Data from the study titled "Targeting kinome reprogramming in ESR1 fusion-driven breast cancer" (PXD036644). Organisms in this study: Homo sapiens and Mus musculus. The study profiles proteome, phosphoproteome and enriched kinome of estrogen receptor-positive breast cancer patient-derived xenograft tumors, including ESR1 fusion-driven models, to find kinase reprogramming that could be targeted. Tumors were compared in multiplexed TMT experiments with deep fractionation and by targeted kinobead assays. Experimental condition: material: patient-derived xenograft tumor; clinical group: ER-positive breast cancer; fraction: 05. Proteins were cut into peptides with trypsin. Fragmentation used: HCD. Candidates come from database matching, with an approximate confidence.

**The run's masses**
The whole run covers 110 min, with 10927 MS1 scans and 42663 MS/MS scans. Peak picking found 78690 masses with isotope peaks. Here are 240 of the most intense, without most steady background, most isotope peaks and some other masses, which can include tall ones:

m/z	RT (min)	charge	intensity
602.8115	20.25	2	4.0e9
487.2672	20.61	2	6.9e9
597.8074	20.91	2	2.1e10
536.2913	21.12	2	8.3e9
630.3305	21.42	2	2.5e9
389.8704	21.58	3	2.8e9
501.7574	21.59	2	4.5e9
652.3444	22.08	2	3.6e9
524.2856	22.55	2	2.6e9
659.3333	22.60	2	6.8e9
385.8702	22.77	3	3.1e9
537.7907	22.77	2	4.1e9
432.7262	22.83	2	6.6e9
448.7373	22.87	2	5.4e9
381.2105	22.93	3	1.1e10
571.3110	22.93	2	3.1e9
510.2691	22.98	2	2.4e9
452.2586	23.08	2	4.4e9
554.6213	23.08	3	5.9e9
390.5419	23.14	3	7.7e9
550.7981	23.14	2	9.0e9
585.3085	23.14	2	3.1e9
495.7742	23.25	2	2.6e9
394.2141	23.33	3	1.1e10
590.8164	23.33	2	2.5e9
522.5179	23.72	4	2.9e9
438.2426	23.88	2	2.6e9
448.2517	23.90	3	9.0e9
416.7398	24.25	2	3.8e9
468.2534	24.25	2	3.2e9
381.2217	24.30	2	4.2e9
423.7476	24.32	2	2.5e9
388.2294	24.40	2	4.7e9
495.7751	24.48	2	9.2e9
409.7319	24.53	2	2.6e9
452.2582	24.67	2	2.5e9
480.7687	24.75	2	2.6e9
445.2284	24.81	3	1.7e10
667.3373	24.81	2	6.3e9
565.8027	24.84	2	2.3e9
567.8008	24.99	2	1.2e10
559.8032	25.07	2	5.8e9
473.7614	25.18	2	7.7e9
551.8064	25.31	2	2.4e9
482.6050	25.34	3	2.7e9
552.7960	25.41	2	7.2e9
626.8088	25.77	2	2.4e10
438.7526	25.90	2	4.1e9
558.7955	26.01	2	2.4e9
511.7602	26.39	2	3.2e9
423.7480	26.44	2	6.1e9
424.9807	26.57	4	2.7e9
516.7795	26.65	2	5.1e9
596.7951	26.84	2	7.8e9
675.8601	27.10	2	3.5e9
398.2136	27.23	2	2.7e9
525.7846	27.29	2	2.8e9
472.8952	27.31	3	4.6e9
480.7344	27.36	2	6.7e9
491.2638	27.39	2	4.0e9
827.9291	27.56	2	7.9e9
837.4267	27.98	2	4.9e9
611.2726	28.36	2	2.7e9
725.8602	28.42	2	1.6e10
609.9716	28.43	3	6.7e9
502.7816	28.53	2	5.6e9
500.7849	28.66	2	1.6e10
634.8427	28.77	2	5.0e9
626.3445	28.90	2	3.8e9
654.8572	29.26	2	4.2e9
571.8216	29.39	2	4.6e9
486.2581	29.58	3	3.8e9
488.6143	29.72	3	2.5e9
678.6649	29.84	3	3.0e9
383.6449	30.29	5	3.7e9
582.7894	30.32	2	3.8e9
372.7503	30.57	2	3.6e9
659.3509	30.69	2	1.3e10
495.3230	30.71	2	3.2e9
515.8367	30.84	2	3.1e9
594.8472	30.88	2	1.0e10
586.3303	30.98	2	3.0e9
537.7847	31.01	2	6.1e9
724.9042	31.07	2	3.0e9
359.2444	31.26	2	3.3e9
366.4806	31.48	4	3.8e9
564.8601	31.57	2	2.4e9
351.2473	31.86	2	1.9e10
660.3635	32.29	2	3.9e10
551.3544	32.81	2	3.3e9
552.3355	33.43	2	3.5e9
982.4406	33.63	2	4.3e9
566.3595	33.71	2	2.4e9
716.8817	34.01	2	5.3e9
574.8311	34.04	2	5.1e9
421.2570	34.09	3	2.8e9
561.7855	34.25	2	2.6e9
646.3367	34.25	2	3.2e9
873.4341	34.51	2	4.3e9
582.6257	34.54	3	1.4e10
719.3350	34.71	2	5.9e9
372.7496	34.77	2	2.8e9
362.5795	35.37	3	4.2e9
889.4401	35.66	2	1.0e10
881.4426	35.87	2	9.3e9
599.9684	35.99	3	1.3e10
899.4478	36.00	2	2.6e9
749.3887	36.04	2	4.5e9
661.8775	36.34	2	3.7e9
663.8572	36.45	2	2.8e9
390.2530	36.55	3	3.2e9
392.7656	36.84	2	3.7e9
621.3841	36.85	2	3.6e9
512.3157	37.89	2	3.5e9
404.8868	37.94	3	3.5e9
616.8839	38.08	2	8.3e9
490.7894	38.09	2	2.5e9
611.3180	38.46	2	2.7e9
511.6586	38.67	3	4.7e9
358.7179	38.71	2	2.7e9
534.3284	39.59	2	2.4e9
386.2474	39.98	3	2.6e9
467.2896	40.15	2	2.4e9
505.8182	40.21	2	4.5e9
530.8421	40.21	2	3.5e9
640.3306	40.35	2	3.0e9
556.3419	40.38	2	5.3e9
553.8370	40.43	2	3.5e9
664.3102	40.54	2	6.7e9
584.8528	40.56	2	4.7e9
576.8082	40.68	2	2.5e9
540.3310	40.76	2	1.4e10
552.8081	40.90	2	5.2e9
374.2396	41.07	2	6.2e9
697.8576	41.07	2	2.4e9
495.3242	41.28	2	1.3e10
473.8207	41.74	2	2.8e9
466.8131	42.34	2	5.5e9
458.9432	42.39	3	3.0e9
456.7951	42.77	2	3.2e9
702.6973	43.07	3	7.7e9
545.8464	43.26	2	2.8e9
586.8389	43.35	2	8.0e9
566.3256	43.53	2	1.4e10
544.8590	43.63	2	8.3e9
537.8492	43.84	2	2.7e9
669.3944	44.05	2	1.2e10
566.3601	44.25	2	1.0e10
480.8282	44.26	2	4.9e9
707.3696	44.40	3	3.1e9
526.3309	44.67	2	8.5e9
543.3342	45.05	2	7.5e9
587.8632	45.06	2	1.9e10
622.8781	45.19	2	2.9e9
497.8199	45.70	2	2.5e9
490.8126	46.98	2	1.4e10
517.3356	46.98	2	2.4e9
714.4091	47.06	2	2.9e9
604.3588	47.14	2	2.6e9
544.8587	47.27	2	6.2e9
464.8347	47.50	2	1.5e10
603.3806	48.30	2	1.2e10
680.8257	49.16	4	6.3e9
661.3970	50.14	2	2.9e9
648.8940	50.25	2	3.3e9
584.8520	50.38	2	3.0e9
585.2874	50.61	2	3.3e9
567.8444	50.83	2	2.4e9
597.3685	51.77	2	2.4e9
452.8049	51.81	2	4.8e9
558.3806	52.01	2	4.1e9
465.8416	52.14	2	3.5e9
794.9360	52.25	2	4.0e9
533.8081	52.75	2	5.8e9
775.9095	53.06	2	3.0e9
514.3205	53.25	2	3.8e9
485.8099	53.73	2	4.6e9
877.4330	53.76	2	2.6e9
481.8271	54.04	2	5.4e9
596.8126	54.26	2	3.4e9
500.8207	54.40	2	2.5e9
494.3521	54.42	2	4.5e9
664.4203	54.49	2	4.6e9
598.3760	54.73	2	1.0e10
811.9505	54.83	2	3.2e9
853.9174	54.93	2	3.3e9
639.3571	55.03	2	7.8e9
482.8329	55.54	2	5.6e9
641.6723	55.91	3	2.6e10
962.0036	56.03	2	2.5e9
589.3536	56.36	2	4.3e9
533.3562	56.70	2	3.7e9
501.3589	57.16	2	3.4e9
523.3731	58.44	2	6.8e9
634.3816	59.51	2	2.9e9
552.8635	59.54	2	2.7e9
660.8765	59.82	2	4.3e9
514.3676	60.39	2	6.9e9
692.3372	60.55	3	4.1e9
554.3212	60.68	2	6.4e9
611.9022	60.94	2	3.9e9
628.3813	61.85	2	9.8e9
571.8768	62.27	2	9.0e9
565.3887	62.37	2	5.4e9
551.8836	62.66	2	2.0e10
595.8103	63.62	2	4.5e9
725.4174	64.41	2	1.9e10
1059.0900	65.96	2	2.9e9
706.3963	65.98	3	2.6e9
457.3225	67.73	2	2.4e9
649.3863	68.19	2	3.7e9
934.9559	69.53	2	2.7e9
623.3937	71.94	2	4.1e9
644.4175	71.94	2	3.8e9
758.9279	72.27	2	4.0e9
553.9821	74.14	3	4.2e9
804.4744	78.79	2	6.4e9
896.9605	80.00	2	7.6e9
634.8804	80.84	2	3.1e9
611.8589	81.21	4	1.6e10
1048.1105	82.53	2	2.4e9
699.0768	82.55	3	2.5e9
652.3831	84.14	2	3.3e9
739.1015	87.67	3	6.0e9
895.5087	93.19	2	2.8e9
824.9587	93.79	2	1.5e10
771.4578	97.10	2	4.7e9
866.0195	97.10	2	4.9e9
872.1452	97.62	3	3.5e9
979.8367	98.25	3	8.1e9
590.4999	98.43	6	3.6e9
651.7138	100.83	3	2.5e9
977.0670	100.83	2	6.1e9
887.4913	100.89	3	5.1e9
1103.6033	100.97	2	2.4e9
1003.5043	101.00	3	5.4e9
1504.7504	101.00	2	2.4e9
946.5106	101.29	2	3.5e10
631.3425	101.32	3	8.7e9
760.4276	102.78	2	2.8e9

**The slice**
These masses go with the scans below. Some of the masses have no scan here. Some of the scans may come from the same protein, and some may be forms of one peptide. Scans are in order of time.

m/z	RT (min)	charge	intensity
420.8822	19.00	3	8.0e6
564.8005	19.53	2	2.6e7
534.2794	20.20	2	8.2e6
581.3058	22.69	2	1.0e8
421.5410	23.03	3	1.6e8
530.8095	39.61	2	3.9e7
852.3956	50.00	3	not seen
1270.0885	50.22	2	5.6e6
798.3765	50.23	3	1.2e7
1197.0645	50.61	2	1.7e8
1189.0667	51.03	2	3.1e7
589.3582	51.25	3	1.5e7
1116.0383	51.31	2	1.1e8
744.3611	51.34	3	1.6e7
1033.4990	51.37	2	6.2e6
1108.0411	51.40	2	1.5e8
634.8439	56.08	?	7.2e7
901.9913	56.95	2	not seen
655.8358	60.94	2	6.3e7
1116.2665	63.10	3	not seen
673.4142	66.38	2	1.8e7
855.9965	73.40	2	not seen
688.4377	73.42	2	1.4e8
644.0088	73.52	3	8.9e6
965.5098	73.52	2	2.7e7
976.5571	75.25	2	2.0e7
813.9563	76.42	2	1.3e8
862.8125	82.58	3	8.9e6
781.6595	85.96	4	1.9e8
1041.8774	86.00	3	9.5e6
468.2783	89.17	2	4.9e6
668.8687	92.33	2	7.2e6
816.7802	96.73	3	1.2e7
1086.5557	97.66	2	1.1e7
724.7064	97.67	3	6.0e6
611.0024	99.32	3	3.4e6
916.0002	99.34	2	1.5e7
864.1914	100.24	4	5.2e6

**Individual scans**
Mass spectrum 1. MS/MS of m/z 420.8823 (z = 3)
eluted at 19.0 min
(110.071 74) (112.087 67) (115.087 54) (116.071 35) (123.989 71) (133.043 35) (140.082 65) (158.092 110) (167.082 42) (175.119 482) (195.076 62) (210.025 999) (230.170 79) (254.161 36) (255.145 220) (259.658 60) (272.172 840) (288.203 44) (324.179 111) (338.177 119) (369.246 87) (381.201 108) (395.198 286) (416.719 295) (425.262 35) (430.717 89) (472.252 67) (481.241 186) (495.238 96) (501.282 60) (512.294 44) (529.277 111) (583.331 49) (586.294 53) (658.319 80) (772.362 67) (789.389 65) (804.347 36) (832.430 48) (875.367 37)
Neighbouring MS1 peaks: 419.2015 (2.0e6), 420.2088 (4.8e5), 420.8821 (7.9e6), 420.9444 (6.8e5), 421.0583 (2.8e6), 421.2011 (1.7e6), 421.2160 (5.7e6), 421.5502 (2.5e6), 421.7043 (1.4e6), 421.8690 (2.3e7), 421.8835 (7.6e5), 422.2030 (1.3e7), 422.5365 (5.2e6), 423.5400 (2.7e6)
Top candidate: [TMT6plex]-RC[Carbamidomethyl]ENAEPR
P(correct): 0.99
Alternative assignments: nothing close
Fragment annotation: 112.087 imm R-NH3 | 133.043 imm C(cam) | 158.092 y1-NH3 | 175.119 y1 | 230.170 intact tag | 254.161 y2-H2O | 255.145 y2-NH3 | 272.172 y2 | 338.177 b3 2+ | 395.198 b4 2+ | 430.717 b5 2+ | 472.252 y4 | 495.238 b6 2+ | 529.277 b2-NH3 | 586.294 y5 | 658.319 b3-NH3 | 772.362 b4-NH3 | 789.389 b4 | 875.367 y7

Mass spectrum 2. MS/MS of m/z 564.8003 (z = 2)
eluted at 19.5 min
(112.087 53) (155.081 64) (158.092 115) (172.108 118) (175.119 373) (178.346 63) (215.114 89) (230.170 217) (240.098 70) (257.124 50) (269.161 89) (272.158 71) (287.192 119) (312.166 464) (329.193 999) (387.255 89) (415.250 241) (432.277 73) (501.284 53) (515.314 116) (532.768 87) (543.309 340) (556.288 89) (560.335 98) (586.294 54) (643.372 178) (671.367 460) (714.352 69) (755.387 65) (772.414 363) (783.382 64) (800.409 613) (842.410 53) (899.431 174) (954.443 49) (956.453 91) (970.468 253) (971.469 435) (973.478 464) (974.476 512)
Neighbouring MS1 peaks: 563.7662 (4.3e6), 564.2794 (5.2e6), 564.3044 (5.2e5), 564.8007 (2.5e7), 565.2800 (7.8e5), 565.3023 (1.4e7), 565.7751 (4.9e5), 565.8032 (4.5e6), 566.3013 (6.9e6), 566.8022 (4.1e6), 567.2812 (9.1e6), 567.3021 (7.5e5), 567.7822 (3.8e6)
Top candidate: [TMT6plex]-GQQQEPGR
P(correct): 0.99
Alternative assignments: nothing close
Fragment annotation: 112.087 imm R-NH3 | 155.081 PG internal | 158.092 y1-NH3 | 175.119 y1 | 215.114 y2-NH3 | 230.170 intact tag | 257.124 QQ internal | 287.192 b1 | 312.166 y3-NH3 | 329.193 y3 | 387.255 a2 | 415.250 b2 | 515.314 a3 | 543.309 b3 | 556.288 prec-NH3 2+ | 586.294 y5 | 643.372 a4 | 671.367 b4 | 714.352 y6 | 772.414 a5 | 783.382 b5-NH3 | 800.409 b5 | 842.410 y7

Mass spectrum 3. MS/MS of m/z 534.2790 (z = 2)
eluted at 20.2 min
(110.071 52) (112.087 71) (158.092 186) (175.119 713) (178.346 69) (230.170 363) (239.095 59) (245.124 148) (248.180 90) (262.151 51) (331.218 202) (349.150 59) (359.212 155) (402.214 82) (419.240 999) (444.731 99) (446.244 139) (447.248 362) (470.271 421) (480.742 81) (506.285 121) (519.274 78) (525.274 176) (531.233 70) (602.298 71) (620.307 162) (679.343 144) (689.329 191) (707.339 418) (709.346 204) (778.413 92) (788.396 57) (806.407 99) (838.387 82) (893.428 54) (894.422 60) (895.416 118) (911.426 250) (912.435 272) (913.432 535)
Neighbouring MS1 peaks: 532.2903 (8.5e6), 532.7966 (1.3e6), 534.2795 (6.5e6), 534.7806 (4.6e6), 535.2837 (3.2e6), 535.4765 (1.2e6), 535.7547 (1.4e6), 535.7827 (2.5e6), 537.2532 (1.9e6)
Top candidate: [TMT6plex]-ESSSSVSR
P(correct): 0.99
Alternative assignments: nothing close
Fragment annotation: 112.087 imm R-NH3 | 158.092 y1-NH3 | 175.119 y1 | 230.170 intact tag | 245.124 y2-NH3 | 262.151 y2 | 331.218 a1 | 359.212 b1 | 446.244 b2 | 525.274 prec-H2O 2+ | 602.298 b4-H2O | 620.307 b4 | 679.343 a5 | 689.329 b5-H2O | 707.339 b5 | 709.346 y7 | 778.413 a6 | 788.396 b6-H2O | 806.407 b6

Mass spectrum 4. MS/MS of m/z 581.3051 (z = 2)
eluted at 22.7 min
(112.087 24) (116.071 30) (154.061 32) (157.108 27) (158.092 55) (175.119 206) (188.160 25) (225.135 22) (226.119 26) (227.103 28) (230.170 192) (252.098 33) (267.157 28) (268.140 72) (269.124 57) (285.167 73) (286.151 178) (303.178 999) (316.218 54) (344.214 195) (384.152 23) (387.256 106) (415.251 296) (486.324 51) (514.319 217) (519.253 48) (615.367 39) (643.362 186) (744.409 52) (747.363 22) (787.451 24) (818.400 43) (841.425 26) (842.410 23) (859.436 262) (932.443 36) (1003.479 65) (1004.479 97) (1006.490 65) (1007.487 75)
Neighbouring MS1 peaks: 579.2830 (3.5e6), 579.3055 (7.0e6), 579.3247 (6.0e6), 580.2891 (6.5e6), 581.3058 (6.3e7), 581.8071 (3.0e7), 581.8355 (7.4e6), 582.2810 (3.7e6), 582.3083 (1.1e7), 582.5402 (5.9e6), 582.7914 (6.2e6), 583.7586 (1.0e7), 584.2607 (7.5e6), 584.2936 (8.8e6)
Top candidate: [TMT6plex]-NAVETDQR
P(correct): 0.99
Alternative assignments: nothing close
Fragment annotation: 112.087 imm R-NH3 | 157.108 y1-H2O | 158.092 y1-NH3 | 175.119 y1 | 230.170 intact tag | 285.167 y2-H2O | 286.151 y2-NH3 | 303.178 y2 | 316.218 a1 | 344.214 b1 | 387.256 a2 | 415.251 b2 | 486.324 a3 | 514.319 b3 | 519.253 y4 | 615.367 a4 | 643.362 b4 | 744.409 b5 | 747.363 y6 | 818.400 y7 | 841.425 b6-H2O | 842.410 b6-NH3 | 859.436 b6

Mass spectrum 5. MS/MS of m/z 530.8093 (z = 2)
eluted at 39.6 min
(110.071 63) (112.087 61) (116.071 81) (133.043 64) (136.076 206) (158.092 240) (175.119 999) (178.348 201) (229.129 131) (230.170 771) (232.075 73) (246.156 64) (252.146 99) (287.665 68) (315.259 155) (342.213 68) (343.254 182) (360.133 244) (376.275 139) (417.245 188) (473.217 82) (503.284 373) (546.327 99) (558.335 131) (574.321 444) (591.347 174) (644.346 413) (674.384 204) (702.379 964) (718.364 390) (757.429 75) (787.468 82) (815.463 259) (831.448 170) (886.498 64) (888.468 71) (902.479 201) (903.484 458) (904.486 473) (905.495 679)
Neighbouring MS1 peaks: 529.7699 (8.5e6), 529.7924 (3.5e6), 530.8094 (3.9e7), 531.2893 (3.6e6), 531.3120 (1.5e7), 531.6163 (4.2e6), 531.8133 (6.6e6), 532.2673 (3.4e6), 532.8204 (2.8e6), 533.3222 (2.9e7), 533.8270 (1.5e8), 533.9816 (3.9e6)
Top candidate: [TMT6plex]-IC[Carbamidomethyl]AQLAR
P(correct): 0.99
Alternative assignments: nothing close
Fragment annotation: 112.087 imm R-NH3 | 133.043 imm C(cam) | 158.092 y1-NH3 | 175.119 y1 | 229.129 y2-NH3 | 230.170 intact tag | 232.075 C[Carbamidomethyl]A internal | 246.156 y2 | 315.259 a1 | 342.213 y3-NH3 | 343.254 b1 | 360.133 C[Carbamidomethyl]AQ internal | 473.217 C[Carbamidomethyl]AQL internal | 503.284 b2 | 546.327 a3 | 558.335 y5 | 574.321 b3 | 674.384 a4 | 702.379 b4 | 718.364 y6 | 787.468 a5 | 815.463 b5 | 886.498 b6

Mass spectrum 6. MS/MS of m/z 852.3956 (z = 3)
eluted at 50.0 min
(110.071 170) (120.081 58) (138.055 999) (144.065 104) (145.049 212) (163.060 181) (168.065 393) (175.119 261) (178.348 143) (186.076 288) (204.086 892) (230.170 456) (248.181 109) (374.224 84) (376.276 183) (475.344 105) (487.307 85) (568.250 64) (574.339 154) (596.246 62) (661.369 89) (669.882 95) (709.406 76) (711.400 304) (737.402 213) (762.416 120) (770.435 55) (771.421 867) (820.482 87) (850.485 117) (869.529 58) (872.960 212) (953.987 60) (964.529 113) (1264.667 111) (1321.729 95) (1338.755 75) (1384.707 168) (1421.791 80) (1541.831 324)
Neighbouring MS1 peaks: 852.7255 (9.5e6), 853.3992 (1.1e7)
Top candidate: [TMT6plex]-GSLSYLN[Glycan:HexNAc2Hex5]VTR
P(correct): 0.90
Alternative assignments: nothing close
Fragment annotation: 138.055 HexNAc fragment oxonium | 144.065 HexNAc fragment oxonium | 168.065 HexNAc-2H2O oxonium | 175.119 y1 | 186.076 HexNAc-H2O oxonium | 204.086 HexNAc oxonium | 230.170 intact tag | 374.224 b2 | 487.307 b3 | 574.339 b4 | 669.882 Y0 2+ | 709.406 a5 | 737.402 b5 | 771.421 Y1 2+ | 850.485 b6 | 872.960 Y2 2+ | 953.987 Y3 2+ | 964.529 b7 | 1338.755 Y0 | 1541.831 Y1

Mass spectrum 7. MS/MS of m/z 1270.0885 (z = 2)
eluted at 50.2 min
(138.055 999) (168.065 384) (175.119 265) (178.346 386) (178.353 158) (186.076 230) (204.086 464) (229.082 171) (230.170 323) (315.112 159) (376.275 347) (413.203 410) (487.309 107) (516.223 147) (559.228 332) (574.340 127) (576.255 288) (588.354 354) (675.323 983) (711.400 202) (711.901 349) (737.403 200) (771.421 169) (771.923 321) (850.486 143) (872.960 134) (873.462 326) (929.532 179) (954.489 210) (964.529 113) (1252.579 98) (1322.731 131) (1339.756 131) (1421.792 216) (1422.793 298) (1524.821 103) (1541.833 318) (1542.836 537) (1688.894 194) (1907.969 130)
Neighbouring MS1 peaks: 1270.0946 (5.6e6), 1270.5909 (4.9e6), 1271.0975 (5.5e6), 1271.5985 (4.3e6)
Top candidate: [TMT6plex]-GSLSYLN[Glycan:HexNAc2Hex4Fuc1]VTR
P(correct): 0.90
Alternative assignments: nothing close
Fragment annotation: 138.055 HexNAc fragment oxonium | 168.065 HexNAc-2H2O oxonium | 175.119 y1 | 186.076 HexNAc-H2O oxonium | 204.086 HexNAc oxonium | 230.170 intact tag | 487.309 b3 | 574.340 b4 | 737.403 b5 | 771.421 Y1 2+ | 850.486 b6 | 872.960 Y2 2+ | 964.529 b7 | 1541.833 Y1 | 1542.836 Y1 isotope

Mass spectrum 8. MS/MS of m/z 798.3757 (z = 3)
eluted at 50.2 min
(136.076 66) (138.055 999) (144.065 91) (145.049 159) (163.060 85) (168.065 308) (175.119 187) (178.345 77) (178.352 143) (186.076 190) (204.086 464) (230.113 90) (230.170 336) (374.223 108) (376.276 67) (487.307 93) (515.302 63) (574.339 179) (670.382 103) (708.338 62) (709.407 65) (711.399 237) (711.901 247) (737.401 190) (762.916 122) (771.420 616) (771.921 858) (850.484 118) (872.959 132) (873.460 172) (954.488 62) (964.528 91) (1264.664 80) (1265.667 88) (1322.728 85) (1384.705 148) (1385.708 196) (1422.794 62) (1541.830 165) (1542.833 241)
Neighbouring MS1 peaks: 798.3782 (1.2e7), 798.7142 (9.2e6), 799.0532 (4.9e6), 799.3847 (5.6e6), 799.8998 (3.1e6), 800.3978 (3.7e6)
Top candidate: [TMT6plex]-GSLSYLN[Glycan:HexNAc2Hex4]VTR
P(correct): 0.90
Alternative assignments: nothing close
Fragment annotation: 136.076 imm Y | 138.055 HexNAc fragment oxonium | 144.065 HexNAc fragment oxonium | 168.065 HexNAc-2H2O oxonium | 175.119 y1 | 186.076 HexNAc-H2O oxonium | 204.086 HexNAc oxonium | 230.170 intact tag | 374.223 b2 | 487.307 b3 | 574.339 b4 | 709.407 a5 | 737.401 b5 | 771.420 Y1 2+ | 771.921 Y1 2+ isotope | 850.484 b6 | 872.959 Y2 2+ | 873.460 Y2 2+ isotope | 964.528 b7 | 1541.830 Y1 | 1542.833 Y1 isotope

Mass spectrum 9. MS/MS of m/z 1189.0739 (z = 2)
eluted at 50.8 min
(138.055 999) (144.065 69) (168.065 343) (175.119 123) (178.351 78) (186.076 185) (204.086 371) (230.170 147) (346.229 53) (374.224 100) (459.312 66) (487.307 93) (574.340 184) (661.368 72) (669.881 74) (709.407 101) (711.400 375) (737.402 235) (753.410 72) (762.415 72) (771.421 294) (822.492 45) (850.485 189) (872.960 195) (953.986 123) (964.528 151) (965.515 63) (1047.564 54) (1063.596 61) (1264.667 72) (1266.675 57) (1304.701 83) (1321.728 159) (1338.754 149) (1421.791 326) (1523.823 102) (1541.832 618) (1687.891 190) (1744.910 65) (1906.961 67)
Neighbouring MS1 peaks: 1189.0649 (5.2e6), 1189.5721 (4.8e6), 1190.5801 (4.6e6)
Top candidate: [TMT6plex]-GSLSYLN[Glycan:HexNAc2Hex3Fuc1]VTR
P(correct): 0.90
Alternative assignments: nothing close
Fragment annotation: 138.055 HexNAc fragment oxonium | 144.065 HexNAc fragment oxonium | 168.065 HexNAc-2H2O oxonium | 175.119 y1 | 186.076 HexNAc-H2O oxonium | 204.086 HexNAc oxonium | 230.170 intact tag | 346.229 a2 | 374.224 b2 | 459.312 a3 | 487.307 b3 | 574.340 b4 | 669.881 Y0 2+ | 709.407 a5 | 737.402 b5 | 771.421 Y1 2+ | 822.492 a6 | 850.485 b6 | 872.960 Y2 2+ | 953.986 Y3 2+ | 964.528 b7 | 1063.596 b8 | 1338.754 Y0 | 1541.832 Y1 | 1687.891 Y1+Fuc | 1744.910 Y2 | 1906.961 Y3

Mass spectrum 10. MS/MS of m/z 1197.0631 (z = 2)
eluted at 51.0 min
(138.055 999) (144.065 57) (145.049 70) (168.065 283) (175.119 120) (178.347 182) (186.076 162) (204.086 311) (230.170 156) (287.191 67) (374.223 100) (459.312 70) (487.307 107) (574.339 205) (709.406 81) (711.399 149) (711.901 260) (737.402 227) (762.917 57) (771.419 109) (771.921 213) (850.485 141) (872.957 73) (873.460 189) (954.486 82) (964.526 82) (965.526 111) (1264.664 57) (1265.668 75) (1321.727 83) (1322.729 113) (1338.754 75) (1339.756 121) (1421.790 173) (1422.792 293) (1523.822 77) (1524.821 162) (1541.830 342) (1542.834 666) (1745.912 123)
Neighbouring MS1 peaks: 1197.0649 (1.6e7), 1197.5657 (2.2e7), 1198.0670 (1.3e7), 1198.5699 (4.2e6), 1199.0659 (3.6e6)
Top candidate: [TMT6plex]-GSLSYLN[Glycan:HexNAc2Hex4]VTR
P(correct): 0.90
Alternative assignments: nothing close
Fragment annotation: 138.055 HexNAc fragment oxonium | 144.065 HexNAc fragment oxonium | 168.065 HexNAc-2H2O oxonium | 175.119 y1 | 186.076 HexNAc-H2O oxonium | 204.086 HexNAc oxonium | 230.170 intact tag | 287.191 b1 | 374.223 b2 | 459.312 a3 | 487.307 b3 | 574.339 b4 | 709.406 a5 | 737.402 b5 | 771.419 Y1 2+ | 850.485 b6 | 872.957 Y2 2+ | 964.526 b7 | 1338.754 Y0 | 1339.756 Y0 isotope | 1541.830 Y1

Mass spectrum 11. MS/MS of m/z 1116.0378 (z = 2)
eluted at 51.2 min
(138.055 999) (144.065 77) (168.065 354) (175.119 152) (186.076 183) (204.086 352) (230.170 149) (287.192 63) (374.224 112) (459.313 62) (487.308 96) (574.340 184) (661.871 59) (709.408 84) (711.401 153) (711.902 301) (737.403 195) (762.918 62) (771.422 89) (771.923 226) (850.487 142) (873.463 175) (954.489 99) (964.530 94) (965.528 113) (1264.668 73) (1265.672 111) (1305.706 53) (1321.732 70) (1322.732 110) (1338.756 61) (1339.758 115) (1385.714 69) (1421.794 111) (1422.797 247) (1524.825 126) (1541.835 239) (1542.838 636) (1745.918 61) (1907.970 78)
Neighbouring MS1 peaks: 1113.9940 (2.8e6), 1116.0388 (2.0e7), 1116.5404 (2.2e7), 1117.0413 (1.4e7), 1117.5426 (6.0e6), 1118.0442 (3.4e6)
Top candidate: [TMT6plex]-GSLSYLN[Glycan:HexNAc2Hex3]VTR
P(correct): 0.90
Alternative assignments: nothing close
Fragment annotation: 138.055 HexNAc fragment oxonium | 144.065 HexNAc fragment oxonium | 168.065 HexNAc-2H2O oxonium | 175.119 y1 | 186.076 HexNAc-H2O oxonium | 204.086 HexNAc oxonium | 230.170 intact tag | 287.192 b1 | 374.224 b2 | 459.313 a3 | 487.308 b3 | 574.340 b4 | 709.408 a5 | 737.403 b5 | 771.422 Y1 2+ | 850.487 b6 | 964.530 b7 | 965.528 b7 isotope | 1338.756 Y0 | 1541.835 Y1

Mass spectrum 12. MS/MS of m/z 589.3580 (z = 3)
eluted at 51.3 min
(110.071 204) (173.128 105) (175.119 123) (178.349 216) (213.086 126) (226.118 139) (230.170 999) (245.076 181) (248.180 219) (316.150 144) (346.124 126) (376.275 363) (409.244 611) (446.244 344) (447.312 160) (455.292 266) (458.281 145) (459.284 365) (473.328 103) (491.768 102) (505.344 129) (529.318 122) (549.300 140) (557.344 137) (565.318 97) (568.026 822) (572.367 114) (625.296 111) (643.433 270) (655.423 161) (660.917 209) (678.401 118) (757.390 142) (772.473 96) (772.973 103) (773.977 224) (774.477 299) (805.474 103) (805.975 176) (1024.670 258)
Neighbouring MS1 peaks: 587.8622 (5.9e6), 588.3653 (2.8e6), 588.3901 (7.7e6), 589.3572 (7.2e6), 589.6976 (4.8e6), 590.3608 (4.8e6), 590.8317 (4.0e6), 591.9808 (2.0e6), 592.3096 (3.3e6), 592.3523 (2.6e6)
Top candidate: not identified

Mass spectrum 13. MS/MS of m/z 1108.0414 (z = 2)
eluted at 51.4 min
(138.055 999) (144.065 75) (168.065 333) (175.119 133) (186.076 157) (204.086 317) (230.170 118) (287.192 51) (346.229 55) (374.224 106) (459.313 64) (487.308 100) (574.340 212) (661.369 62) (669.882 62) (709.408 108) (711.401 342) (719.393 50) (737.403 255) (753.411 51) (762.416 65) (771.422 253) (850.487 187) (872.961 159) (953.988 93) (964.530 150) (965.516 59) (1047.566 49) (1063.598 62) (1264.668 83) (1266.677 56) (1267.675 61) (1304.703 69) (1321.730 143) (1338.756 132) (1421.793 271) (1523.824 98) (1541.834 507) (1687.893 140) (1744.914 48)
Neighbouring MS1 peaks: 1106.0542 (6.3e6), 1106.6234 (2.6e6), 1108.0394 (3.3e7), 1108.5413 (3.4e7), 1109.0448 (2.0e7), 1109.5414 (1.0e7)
Top candidate: [TMT6plex]-GSLSYLN[Glycan:HexNAc2Hex2Fuc1]VTR
P(correct): 0.90
Alternative assignments: nothing close
Fragment annotation: 138.055 HexNAc fragment oxonium | 144.065 HexNAc fragment oxonium | 168.065 HexNAc-2H2O oxonium | 175.119 y1 | 186.076 HexNAc-H2O oxonium | 204.086 HexNAc oxonium | 230.170 intact tag | 287.192 b1 | 346.229 a2 | 374.224 b2 | 459.313 a3 | 487.308 b3 | 574.340 b4 | 669.882 Y0 2+ | 709.408 a5 | 719.393 b5-H2O | 737.403 b5 | 771.422 Y1 2+ | 850.487 b6 | 872.961 Y2 2+ | 953.988 Y3 2+ | 964.530 b7 | 1063.598 b8 | 1338.756 Y0 | 1541.834 Y1 | 1687.893 Y1+Fuc | 1744.914 Y2

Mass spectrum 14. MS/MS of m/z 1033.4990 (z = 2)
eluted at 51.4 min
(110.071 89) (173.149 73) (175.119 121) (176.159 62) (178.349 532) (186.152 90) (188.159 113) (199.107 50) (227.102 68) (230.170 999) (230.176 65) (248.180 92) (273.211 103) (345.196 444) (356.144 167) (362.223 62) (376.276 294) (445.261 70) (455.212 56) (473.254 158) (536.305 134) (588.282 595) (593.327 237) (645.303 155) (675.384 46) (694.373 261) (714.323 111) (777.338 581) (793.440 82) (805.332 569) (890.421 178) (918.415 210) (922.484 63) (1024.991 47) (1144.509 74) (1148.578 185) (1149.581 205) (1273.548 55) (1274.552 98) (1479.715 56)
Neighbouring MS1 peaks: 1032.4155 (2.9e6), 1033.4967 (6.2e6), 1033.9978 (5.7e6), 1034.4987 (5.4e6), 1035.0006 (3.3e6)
Top candidate: [TMT6plex]-DQDGC[Carbamidomethyl]LPEEVTGC[Carbamidomethyl]K[TMT6plex]
P(correct): 0.99
Alternative assignments: nothing close
Fragment annotation: 199.107 PE-CO internal | 227.102 PE internal | 230.170 intact tag | 345.196 b1 | 356.144 PEE internal | 376.276 y1 | 445.261 a2 | 455.212 PEEV internal | 473.254 b2 | 536.305 y2 | 588.282 b3 | 593.327 y3 | 645.303 b4 | 694.373 y4 | 777.338 a5 | 793.440 y5 | 805.332 b5 | 890.421 a6 | 918.415 b6 | 922.484 y6 | 1024.991 prec-NH3 2+ | 1144.509 b8 | 1148.578 y8 | 1149.581 y8 isotope | 1273.548 b9

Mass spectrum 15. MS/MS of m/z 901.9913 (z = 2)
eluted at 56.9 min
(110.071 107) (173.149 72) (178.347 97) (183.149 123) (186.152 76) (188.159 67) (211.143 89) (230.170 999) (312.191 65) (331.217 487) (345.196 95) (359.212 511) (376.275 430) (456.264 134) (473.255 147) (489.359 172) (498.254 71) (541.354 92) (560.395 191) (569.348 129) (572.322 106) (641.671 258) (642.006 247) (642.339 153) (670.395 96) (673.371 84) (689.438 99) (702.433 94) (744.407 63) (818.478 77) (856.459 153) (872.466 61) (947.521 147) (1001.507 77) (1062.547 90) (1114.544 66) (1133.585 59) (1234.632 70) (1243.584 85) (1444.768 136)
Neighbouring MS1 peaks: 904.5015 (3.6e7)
Top candidate: [TMT6plex]-EPLTADEEEALK[TMT6plex]
P(correct): 0.99
Alternative assignments: nothing close
Fragment annotation: 183.149 PL-CO internal | 211.143 PL internal | 230.170 intact tag | 312.191 PLT internal | 331.217 a1 | 359.212 b1 | 376.275 y1 | 456.264 b2 | 489.359 y2 | 498.254 PLTAD internal | 541.354 a3 | 560.395 y3 | 569.348 b3 | 670.395 b4 | 689.438 y4 | 818.478 y5 | 856.459 b6 | 947.521 y6 | 1062.547 y7 | 1114.544 b8 | 1133.585 y8 | 1234.632 y9 | 1243.584 b9 | 1444.768 y11

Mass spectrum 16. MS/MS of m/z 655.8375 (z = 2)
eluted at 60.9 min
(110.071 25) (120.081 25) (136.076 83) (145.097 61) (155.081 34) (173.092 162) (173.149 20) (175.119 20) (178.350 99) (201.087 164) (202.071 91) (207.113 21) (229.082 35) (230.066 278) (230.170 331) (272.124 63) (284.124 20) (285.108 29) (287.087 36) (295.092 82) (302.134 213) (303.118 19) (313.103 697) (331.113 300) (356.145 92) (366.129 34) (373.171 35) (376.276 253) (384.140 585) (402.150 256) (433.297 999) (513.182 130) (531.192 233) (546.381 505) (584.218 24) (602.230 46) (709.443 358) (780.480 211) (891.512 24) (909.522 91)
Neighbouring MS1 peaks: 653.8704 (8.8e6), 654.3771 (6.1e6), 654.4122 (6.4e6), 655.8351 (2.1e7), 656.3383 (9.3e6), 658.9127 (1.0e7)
Top candidate: none found

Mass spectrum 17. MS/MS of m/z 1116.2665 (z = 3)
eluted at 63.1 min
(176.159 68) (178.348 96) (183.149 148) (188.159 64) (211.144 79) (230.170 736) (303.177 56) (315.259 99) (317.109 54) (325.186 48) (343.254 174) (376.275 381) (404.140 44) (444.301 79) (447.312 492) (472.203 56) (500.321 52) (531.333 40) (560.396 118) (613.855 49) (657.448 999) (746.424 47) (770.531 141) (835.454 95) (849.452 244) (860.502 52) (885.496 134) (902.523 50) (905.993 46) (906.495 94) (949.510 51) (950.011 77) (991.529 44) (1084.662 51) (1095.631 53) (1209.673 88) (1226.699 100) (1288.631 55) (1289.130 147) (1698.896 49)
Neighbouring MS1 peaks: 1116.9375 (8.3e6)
Top candidate: [TMT6plex]-LTSTNRPINPSTGELSTSSSSNDIPIAK[TMT6plex] selected as M+1
P(correct): 0.95
Alternative assignments: nothing close
Fragment annotation: 183.149 PI-CO internal | 211.144 PI internal | 230.170 intact tag | 315.259 a1 | 317.109 SND internal | 325.186 PIN internal | 343.254 b1 | 376.275 y1 | 404.140 SSND internal | 444.301 b2 | 447.312 y2 | 472.203 PSTGE internal | 531.333 b3 | 560.396 y3 | 613.855 b9 2+ | 657.448 y4 | 746.424 b5 | 770.531 y5 | 849.452 b14 2+ | 885.496 b6-NH3 | 902.523 b6 | 905.993 b15 2+ | 906.495 b15 2+ isotope | 949.510 b16 2+ | 950.011 b16 2+ isotope | 991.529 b17-NH3 2+ | 1095.631 b8-NH3 | 1209.673 b9-NH3 | 1226.699 b9 | 1288.631 b23 2+ | 1289.130 b23 2+ isotope

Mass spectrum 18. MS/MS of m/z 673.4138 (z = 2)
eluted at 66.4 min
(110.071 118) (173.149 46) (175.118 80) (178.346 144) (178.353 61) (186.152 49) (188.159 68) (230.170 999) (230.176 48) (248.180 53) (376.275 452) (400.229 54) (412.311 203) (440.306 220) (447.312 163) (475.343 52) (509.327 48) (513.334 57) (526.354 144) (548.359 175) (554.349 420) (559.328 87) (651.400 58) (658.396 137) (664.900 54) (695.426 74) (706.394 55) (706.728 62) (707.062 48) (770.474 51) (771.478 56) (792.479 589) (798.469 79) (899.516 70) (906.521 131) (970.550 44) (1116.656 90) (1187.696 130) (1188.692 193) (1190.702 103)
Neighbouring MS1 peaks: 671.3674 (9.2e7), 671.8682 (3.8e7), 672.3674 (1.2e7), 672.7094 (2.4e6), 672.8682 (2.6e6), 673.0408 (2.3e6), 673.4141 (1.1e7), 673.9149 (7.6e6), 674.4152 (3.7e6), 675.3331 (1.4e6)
Top candidate: [TMT6plex]-PLNPFTAK[TMT6plex]
P(correct): 0.90
Alternative assignments: nothing close
Fragment annotation: 230.170 intact tag | 376.275 y1 | 412.311 a2 | 440.306 b2 | 447.312 y2 | 526.354 a3 | 548.359 y3 | 554.349 b3 | 651.400 b4 | 664.900 prec-NH3 2+ | 695.426 y4 | 770.474 a5 | 792.479 y5 | 798.469 b5 | 899.516 b6 | 906.521 y6 | 970.550 b7

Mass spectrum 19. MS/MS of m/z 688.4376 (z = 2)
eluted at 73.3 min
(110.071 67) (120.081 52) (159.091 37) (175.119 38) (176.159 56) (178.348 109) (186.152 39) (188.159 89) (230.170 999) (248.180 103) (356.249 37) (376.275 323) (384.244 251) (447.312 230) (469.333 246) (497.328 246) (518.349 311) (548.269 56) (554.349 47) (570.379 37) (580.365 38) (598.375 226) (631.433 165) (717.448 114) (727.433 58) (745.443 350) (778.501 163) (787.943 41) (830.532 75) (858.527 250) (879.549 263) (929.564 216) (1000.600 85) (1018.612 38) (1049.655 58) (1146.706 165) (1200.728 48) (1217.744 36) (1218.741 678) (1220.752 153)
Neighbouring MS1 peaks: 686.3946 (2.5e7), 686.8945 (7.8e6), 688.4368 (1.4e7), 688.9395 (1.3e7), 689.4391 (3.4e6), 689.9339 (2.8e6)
Top candidate: [TMT6plex]-PGITFIAAK[TMT6plex]
P(correct): 0.99
Alternative assignments: nothing close
Fragment annotation: 120.081 imm F | 230.170 intact tag | 356.249 a2 | 376.275 y1 | 384.244 b2 | 447.312 y2 | 469.333 a3 | 497.328 b3 | 518.349 y3 | 570.379 a4 | 580.365 b4-H2O | 598.375 b4 | 631.433 y4 | 717.448 a5 | 727.433 b5-H2O | 745.443 b5 | 778.501 y5 | 830.532 a6 | 858.527 b6 | 879.549 y6 | 929.564 b7 | 1000.600 b8 | 1049.655 y8

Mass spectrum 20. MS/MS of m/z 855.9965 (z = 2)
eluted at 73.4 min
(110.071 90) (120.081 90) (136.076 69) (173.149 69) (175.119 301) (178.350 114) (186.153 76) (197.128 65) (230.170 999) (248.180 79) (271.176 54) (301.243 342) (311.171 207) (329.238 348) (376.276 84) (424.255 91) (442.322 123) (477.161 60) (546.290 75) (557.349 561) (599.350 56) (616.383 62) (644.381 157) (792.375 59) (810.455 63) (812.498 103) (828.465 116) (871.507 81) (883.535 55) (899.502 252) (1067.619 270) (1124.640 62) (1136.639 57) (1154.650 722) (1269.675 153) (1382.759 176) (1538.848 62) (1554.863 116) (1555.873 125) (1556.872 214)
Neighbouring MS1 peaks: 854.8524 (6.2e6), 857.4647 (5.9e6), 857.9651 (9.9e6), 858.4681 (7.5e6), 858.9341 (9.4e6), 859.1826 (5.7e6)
Top candidate: [TMT6plex]-VLDSPSAPVNLTIR
P(correct): 0.99
Alternative assignments: nothing close
Fragment annotation: 175.119 y1 | 197.128 PV internal | 230.170 intact tag | 271.176 y2-NH3 | 301.243 a1 | 311.171 PVN internal | 329.238 b1 | 424.255 PVNL internal | 442.322 b2 | 557.349 b3 | 599.350 y5-NH3 | 616.383 y5 | 644.381 b4 | 810.455 b6-H2O | 812.498 y7 | 828.465 b6 | 871.507 a7 | 883.535 y8 | 899.502 b7 | 1067.619 y10 | 1136.639 y11-H2O | 1154.650 y11 | 1269.675 y12 | 1382.759 y13

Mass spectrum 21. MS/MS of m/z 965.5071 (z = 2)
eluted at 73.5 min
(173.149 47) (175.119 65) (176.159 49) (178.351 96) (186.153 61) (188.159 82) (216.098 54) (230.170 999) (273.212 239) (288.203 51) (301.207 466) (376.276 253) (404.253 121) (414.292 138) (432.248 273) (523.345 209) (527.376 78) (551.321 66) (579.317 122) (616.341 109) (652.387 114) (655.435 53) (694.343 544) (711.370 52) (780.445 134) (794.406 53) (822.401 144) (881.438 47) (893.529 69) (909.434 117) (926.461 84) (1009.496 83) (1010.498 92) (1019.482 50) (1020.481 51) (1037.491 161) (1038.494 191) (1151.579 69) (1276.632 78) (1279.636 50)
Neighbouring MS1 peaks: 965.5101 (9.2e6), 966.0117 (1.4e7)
Top candidate: [TMT6plex]-AMFDQSQIQEFK[TMT6plex]
P(correct): 0.99
Alternative assignments: nothing close
Fragment annotation: 216.098 QS internal | 230.170 intact tag | 273.212 a1 | 301.207 b1 | 376.276 y1 | 404.253 a2 | 432.248 b2 | 523.345 y2 | 551.321 a3 | 579.317 b3 | 652.387 y3 | 694.343 b4 | 780.445 y4 | 794.406 a5 | 822.401 b5 | 881.438 a6 | 893.529 y5 | 909.434 b6 | 1009.496 a7 | 1010.498 a7 isotope | 1019.482 b7-H2O | 1020.481 b7-H2O isotope | 1037.491 b7 | 1038.494 b7 isotope

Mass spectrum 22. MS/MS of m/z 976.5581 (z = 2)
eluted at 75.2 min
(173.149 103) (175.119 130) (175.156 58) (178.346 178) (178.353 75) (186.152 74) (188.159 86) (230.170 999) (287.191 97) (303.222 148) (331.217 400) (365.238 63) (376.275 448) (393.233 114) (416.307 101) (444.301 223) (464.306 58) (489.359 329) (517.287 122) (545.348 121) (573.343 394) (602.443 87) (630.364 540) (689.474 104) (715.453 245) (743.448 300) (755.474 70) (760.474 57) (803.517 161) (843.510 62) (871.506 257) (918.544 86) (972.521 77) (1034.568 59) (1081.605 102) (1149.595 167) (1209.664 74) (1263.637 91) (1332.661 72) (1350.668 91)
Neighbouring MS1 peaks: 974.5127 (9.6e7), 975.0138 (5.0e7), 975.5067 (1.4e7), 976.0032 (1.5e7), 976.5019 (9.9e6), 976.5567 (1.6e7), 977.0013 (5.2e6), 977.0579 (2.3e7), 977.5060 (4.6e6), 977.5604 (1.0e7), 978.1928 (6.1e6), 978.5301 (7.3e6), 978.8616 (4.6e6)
Top candidate: [TMT6plex]-TLEGIQYDNSILK[TMT6plex]
P(correct): 0.60
Alternative assignments: [TMT6plex]-TLEGIQYDNSLLK[TMT6plex] (prob. 0.40)
Fragment annotation for the first candidate: 230.170 intact tag | 303.222 a1 | 331.217 b1 | 376.275 y1 | 416.307 a2 | 444.301 b2 | 489.359 y2 | 545.348 a3 | 573.343 b3 | 602.443 y3 | 630.364 b4 | 689.474 y4 | 715.453 a5 | 743.448 b5 | 803.517 y5 | 843.510 a6 | 871.506 b6 | 918.544 y6 | 1034.568 b7 | 1081.605 y7 | 1149.595 b8 | 1209.664 y8 | 1263.637 b9 | 1332.661 b10-H2O | 1350.668 b10

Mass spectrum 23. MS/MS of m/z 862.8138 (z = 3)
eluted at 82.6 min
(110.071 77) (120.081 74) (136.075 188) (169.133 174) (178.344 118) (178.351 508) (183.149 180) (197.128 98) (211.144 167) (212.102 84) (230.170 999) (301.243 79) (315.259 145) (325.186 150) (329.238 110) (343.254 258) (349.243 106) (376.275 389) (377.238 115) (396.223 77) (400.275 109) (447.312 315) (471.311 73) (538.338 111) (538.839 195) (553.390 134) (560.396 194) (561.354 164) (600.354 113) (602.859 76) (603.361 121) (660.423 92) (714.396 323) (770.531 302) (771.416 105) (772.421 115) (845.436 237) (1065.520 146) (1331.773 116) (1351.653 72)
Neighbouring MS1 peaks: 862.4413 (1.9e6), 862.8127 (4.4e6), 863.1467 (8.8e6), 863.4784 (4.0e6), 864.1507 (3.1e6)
Top candidate: [TMT6plex]-VAAENMYGVGEPVQAAPIIAK[TMT6plex]
P(correct): 0.99
Alternative assignments: nothing close
Fragment annotation: 136.075 imm Y | 230.170 intact tag | 301.243 a1 | 325.186 PVQ internal | 329.238 b1 | 376.275 y1 | 396.223 PVQA internal | 400.275 b2 | 447.312 y2 | 471.311 b3 | 560.396 y3 | 600.354 b4 | 714.396 b5 | 770.531 y5 | 845.436 b6 | 1065.520 b8

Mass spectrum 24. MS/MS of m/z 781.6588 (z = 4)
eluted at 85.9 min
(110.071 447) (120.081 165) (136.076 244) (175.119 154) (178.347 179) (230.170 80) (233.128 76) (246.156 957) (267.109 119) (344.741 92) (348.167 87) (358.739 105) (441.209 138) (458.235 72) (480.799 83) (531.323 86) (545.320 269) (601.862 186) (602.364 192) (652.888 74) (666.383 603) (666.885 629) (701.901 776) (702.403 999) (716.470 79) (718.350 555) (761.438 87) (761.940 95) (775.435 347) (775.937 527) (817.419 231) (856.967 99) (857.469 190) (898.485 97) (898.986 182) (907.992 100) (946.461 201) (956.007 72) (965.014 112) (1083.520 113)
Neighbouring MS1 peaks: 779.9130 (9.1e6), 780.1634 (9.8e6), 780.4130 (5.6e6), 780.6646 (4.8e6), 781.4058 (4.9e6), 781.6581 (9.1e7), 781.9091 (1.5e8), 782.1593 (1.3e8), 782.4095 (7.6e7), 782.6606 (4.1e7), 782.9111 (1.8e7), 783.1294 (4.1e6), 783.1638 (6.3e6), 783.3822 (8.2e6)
Top candidate: [TMT6plex]-K[TMT6plex]EPFELEAFYTNLHEVPYPDAR
P(correct): 0.99
Alternative assignments: nothing close
Fragment annotation: 110.071 imm H | 120.081 imm F | 136.076 imm Y | 175.119 y1 | 230.170 intact tag | 246.156 y2 | 267.109 HE internal | 358.739 b2 2+ | 441.209 y4-NH3 | 458.235 y4 | 480.799 b4 2+ | 545.320 b5 2+ | 601.862 b6 2+ | 602.364 b6 2+ isotope | 666.383 b7 2+ | 666.885 b7 2+ isotope | 701.901 b8 2+ | 702.403 b8 2+ isotope | 716.470 b2 | 718.350 y6 | 775.435 b9 2+ | 775.937 b9 2+ isotope | 817.419 y7 | 856.967 b10 2+ | 857.469 b10 2+ isotope | 898.485 b11-H2O 2+ | 898.986 b11-NH3 2+ | 946.461 y8 | 956.007 b12-NH3 2+ | 1083.520 y9

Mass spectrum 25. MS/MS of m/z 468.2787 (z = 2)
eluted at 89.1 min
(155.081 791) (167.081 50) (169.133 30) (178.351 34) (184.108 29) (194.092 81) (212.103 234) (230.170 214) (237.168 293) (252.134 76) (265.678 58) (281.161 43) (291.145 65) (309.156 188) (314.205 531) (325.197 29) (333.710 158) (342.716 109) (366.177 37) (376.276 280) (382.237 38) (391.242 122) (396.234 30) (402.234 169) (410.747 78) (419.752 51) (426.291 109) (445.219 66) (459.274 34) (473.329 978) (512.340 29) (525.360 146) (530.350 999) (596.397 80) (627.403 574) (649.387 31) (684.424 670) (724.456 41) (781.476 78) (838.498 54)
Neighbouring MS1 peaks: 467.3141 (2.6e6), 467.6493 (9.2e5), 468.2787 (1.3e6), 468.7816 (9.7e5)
Top candidate: GPPGPPGK[TMT6plex]
P(correct): 0.85
Alternative assignments: GPPGPGPK[TMT6plex] (prob. 0.10)
Fragment annotation for the first candidate: 155.081 b2 | 230.170 intact tag | 252.134 b3 | 281.161 a4 | 291.145 b4-H2O | 309.156 b4 | 314.205 y4 2+ | 342.716 y5 2+ | 376.276 y1 | 391.242 y6 2+ | 459.274 prec-H2O 2+ | 512.340 y3-H2O | 530.350 y3 | 627.403 y4 | 684.424 y5 | 781.476 y6

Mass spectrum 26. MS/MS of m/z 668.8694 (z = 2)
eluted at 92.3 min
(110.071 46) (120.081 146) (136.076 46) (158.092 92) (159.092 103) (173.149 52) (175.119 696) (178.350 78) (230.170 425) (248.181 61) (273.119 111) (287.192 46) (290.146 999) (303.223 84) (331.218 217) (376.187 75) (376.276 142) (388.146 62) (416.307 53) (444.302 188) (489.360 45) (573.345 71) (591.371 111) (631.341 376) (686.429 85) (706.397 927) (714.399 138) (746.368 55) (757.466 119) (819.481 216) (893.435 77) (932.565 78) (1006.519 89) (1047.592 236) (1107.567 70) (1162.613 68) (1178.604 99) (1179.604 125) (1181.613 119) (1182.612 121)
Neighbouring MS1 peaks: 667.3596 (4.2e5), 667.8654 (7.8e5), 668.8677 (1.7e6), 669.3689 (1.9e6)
Top candidate: [TMT6plex]-TLFDILDDR
P(correct): 0.99
Alternative assignments: nothing close
Fragment annotation: 120.081 imm F | 158.092 y1-NH3 | 175.119 y1 | 230.170 intact tag | 273.119 y2-NH3 | 290.146 y2 | 303.223 a1 | 331.218 b1 | 376.187 LFD internal | 388.146 y3-NH3 | 416.307 a2 | 444.302 b2 | 591.371 b3 | 631.341 y5 | 706.397 b4 | 746.368 y6 | 819.481 b5 | 893.435 y7 | 932.565 b6 | 1006.519 y8 | 1047.592 b7 | 1162.613 b8

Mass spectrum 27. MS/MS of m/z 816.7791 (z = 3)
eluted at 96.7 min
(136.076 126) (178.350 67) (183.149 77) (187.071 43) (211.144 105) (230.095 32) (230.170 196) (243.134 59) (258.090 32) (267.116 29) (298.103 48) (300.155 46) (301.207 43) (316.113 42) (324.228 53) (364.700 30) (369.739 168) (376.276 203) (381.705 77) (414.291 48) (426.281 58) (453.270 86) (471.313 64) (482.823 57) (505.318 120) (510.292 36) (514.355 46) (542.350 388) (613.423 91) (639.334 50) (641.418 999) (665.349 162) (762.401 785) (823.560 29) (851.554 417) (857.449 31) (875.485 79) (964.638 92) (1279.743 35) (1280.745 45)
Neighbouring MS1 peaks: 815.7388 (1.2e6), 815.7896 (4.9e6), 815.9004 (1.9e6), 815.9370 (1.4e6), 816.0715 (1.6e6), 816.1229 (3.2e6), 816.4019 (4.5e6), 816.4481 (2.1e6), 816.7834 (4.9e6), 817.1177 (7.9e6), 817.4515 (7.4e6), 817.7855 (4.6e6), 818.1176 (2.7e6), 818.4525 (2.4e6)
Top candidate: [TMT6plex]-AIGAVPLIQ[Deamidated]GEYMIPC[Carbamidomethyl]EK[TMT6plex]
P(correct): 0.90
Alternative assignments: nothing close
Fragment annotation: 136.076 imm Y | 183.149 PL-CO internal | 187.071 Q[Deamidated]G internal | 211.144 PL internal | 230.095 PC[Carbamidomethyl]-CO internal | 230.170 intact tag | 243.134 IQ[Deamidated] internal | 258.090 PC[Carbamidomethyl] internal | 298.103 Q[Deamidated]GE-H2O internal | 300.155 IQ[Deamidated]G internal | 301.207 b1 | 316.113 Q[Deamidated]GE internal | 324.228 PLI internal | 376.276 y1 | 381.705 y4 2+ | 414.291 b2 | 453.270 PLIQ[Deamidated] internal | 471.313 b3 | 505.318 y2 | 510.292 PLIQ[Deamidated]G internal | 514.355 a4 | 542.350 b4 | 613.423 a5 | 639.334 PLIQ[Deamidated]GE internal | 641.418 b5 | 665.349 y3 | 762.401 y4 | 823.560 a7 | 851.554 b7 | 875.485 y5 | 964.638 b8 | 1279.743 b11 | 1280.745 b11 isotope

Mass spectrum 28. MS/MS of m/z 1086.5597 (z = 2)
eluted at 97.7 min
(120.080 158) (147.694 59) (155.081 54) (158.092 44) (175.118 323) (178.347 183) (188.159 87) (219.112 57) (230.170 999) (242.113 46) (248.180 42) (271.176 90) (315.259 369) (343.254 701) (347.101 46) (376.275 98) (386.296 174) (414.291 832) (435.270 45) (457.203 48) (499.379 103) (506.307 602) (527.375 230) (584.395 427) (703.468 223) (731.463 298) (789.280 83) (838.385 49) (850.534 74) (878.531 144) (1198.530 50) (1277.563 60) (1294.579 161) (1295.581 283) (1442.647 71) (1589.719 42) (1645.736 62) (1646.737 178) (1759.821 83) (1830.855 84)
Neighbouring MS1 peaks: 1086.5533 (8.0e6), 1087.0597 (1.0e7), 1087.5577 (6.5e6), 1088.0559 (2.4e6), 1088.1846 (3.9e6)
Top candidate: [TMT6plex]-LAIGFFPGSSQGC[Carbamidomethyl]DAFLR
P(correct): 0.99
Alternative assignments: nothing close
Fragment annotation: 120.080 imm F | 155.081 PG internal | 158.092 y1-NH3 | 175.118 y1 | 219.112 AF internal | 230.170 intact tag | 242.113 PGS internal | 271.176 y2-NH3 | 315.259 a1 | 343.254 b1 | 347.101 C[Carbamidomethyl]DA internal | 386.296 a2 | 414.291 b2 | 435.270 y3 | 457.203 PGSSQ internal | 499.379 a3 | 506.307 y4 | 527.375 b3 | 584.395 b4 | 703.468 a5 | 731.463 b5 | 838.385 y7 | 850.534 a6 | 878.531 b6 | 1277.563 y12-NH3 | 1294.579 y12 | 1645.736 y15

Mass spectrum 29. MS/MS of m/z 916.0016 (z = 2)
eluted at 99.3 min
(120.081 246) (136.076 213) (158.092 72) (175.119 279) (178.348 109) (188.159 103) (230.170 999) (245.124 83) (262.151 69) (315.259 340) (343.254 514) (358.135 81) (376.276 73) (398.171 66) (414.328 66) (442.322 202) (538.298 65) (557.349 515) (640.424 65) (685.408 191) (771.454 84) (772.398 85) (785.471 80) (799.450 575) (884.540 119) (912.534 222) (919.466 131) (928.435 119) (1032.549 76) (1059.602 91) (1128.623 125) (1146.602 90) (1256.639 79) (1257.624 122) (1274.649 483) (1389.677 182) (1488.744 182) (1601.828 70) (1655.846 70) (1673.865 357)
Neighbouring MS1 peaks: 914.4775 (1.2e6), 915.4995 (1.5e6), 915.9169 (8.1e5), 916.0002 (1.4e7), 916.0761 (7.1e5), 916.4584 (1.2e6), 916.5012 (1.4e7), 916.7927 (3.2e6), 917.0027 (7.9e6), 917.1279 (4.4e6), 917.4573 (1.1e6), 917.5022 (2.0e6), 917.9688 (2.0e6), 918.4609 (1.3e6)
Top candidate: [TMT6plex]-LVDQNIFSFYLSR
P(correct): 0.99
Alternative assignments: nothing close
Fragment annotation: 120.081 imm F | 136.076 imm Y | 158.092 y1-NH3 | 175.119 y1 | 230.170 intact tag | 245.124 y2-NH3 | 262.151 y2 | 315.259 a1 | 343.254 b1 | 358.135 DQN internal | 398.171 SFY internal | 414.328 a2 | 442.322 b2 | 538.298 y4 | 557.349 b3 | 685.408 b4 | 771.454 a5 | 772.398 y6 | 799.450 b5 | 884.540 a6 | 912.534 b6 | 919.466 y7 | 1032.549 y8 | 1059.602 b7 | 1128.623 b8-H2O | 1146.602 y9 | 1256.639 y10-H2O | 1257.624 y10-NH3 | 1274.649 y10 | 1389.677 y11 | 1488.744 y12

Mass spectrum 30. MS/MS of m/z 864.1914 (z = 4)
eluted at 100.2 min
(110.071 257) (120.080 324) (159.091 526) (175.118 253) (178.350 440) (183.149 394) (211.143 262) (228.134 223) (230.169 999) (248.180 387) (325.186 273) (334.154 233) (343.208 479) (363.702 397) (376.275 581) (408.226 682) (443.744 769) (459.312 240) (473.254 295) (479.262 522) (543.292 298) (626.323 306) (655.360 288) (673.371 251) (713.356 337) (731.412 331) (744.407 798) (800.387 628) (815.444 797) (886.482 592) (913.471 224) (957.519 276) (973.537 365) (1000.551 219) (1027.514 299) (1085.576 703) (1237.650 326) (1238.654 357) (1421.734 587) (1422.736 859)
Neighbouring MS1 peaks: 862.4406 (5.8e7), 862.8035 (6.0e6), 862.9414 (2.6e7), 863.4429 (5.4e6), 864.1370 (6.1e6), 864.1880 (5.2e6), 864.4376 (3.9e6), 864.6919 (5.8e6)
Top candidate: [TMT6plex]-QDLSAAAAAGIFWASDVEPSPLNLSSGPEPAR
P(correct): 0.99
Alternative assignments: nothing close
Fragment annotation: 120.080 imm F | 159.091 imm W | 175.118 y1 | 183.149 PL-CO internal | 211.143 PL internal | 228.134 LN internal | 230.169 intact tag | 325.186 PLN internal | 334.154 FW internal | 343.208 y3 | 473.254 b2 | 626.323 y6 | 655.360 b4-H2O | 673.371 b4 | 713.356 y7 | 744.407 b5 | 800.387 y8 | 815.444 b6 | 886.482 b7 | 913.471 y9 | 957.519 b8 | 1027.514 y10 | 1085.576 b10 | 1237.650 y12 | 1238.654 y12 isotope | 1421.734 y14 | 1422.736 y14 isotope

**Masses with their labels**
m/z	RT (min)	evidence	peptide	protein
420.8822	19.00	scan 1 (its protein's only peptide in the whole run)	[TMT6plex]-RC[Carbamidomethyl]ENAEPR	Prpf6 (rests on one peptide)
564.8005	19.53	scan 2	[TMT6plex]-GQQQEPGR	BAZ1A
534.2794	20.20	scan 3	[TMT6plex]-ESSSSVSR	Ttn
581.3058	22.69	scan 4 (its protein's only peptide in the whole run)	[TMT6plex]-NAVETDQR	MCM3AP (rests on one peptide)
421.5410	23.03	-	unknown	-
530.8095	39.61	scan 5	[TMT6plex]-IC[Carbamidomethyl]AQLAR	BAZ1A
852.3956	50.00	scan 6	[TMT6plex]-GSLSYLN[Glycan:HexNAc2Hex5]VTR	CTSD
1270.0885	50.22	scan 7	[TMT6plex]-GSLSYLN[Glycan:HexNAc2Hex4Fuc1]VTR	CTSD
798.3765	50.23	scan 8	[TMT6plex]-GSLSYLN[Glycan:HexNAc2Hex4]VTR	CTSD
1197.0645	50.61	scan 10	[TMT6plex]-GSLSYLN[Glycan:HexNAc2Hex4]VTR	CTSD
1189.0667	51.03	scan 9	[TMT6plex]-GSLSYLN[Glycan:HexNAc2Hex3Fuc1]VTR	CTSD
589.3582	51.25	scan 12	unknown	-
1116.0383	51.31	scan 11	[TMT6plex]-GSLSYLN[Glycan:HexNAc2Hex3]VTR	CTSD
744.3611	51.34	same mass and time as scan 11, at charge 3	[TMT6plex]-GSLSYLN[Glycan:HexNAc2Hex3]VTR	CTSD
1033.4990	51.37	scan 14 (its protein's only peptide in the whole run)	[TMT6plex]-DQDGC[Carbamidomethyl]LPEEVTGC[Carbamidomethyl]K[TMT6plex]	ACBD6 (rests on one peptide)
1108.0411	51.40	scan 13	[TMT6plex]-GSLSYLN[Glycan:HexNAc2Hex2Fuc1]VTR	CTSD
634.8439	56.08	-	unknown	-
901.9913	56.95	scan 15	[TMT6plex]-EPLTADEEEALK[TMT6plex]	BAZ1A
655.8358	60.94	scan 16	unknown	-
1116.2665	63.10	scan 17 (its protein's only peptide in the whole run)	[TMT6plex]-LTSTNRPINPSTGELSTSSSSNDIPIAK[TMT6plex] selected as M+1	MCC (rests on one peptide)
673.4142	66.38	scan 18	[TMT6plex]-PLNPFTAK[TMT6plex]	-
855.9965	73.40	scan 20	[TMT6plex]-VLDSPSAPVNLTIR	Ttn
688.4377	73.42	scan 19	[TMT6plex]-PGITFIAAK[TMT6plex]	CTSD
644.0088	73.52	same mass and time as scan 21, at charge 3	[TMT6plex]-AMFDQSQIQEFK[TMT6plex]	MYL12A (or a close relative)
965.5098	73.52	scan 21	[TMT6plex]-AMFDQSQIQEFK[TMT6plex]	MYL12A (or a close relative)
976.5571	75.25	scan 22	[TMT6plex]-TLEGIQYDNSILK[TMT6plex] (I or L uncertain)	Ikbip
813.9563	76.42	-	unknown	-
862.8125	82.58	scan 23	[TMT6plex]-VAAENMYGVGEPVQAAPIIAK[TMT6plex]	Ttn
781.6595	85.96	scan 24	[TMT6plex]-K[TMT6plex]EPFELEAFYTNLHEVPYPDAR	HSPA4L
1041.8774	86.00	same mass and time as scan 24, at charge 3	[TMT6plex]-K[TMT6plex]EPFELEAFYTNLHEVPYPDAR	HSPA4L
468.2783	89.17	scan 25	GPPGPPGK[TMT6plex]	Ttn (or a close relative)
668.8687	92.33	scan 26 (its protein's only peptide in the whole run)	[TMT6plex]-TLFDILDDR	SAPCD2 (rests on one peptide)
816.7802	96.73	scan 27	[TMT6plex]-AIGAVPLIQ[Deamidated]GEYMIPC[Carbamidomethyl]EK[TMT6plex]	CTSD
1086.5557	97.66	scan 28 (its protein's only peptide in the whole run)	[TMT6plex]-LAIGFFPGSSQGC[Carbamidomethyl]DAFLR	KDM4B (rests on one peptide)
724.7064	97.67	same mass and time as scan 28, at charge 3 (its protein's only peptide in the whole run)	[TMT6plex]-LAIGFFPGSSQGC[Carbamidomethyl]DAFLR	KDM4B (rests on one peptide)
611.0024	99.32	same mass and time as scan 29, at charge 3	[TMT6plex]-LVDQNIFSFYLSR	CTSD
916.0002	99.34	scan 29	[TMT6plex]-LVDQNIFSFYLSR	CTSD
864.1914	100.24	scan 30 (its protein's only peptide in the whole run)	[TMT6plex]-QDLSAAAAAGIFWASDVEPSPLNLSSGPEPAR	WIZ (rests on one peptide)

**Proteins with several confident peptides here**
- Scans 2, 5 and 15: 3 peptides of Bromodomain adjacent to zinc finger domain protein 1A (BAZ1A, Q9NRL2). These scans cover residues 768-779, 929-935 and 1286-1293 of its 1556 residues.
- Scans 3, 20, 23 and 25: 4 peptides of Titin (Ttn, A2ASS6, Mus musculus). These scans cover residues 15646-15666, 22359-22366, 26984-26997 and 34049-34056 of its 35213 residues. 1 of the peptides could also come from a close relative.
- Scans 6, 7, 8, 9, 10, 11, 13, 19, 27 and 29: 4 peptides of Cathepsin D (CTSD, P07339). These scans cover residues 186-194, 223-235, 257-266 and 314-331 of its 412 residues.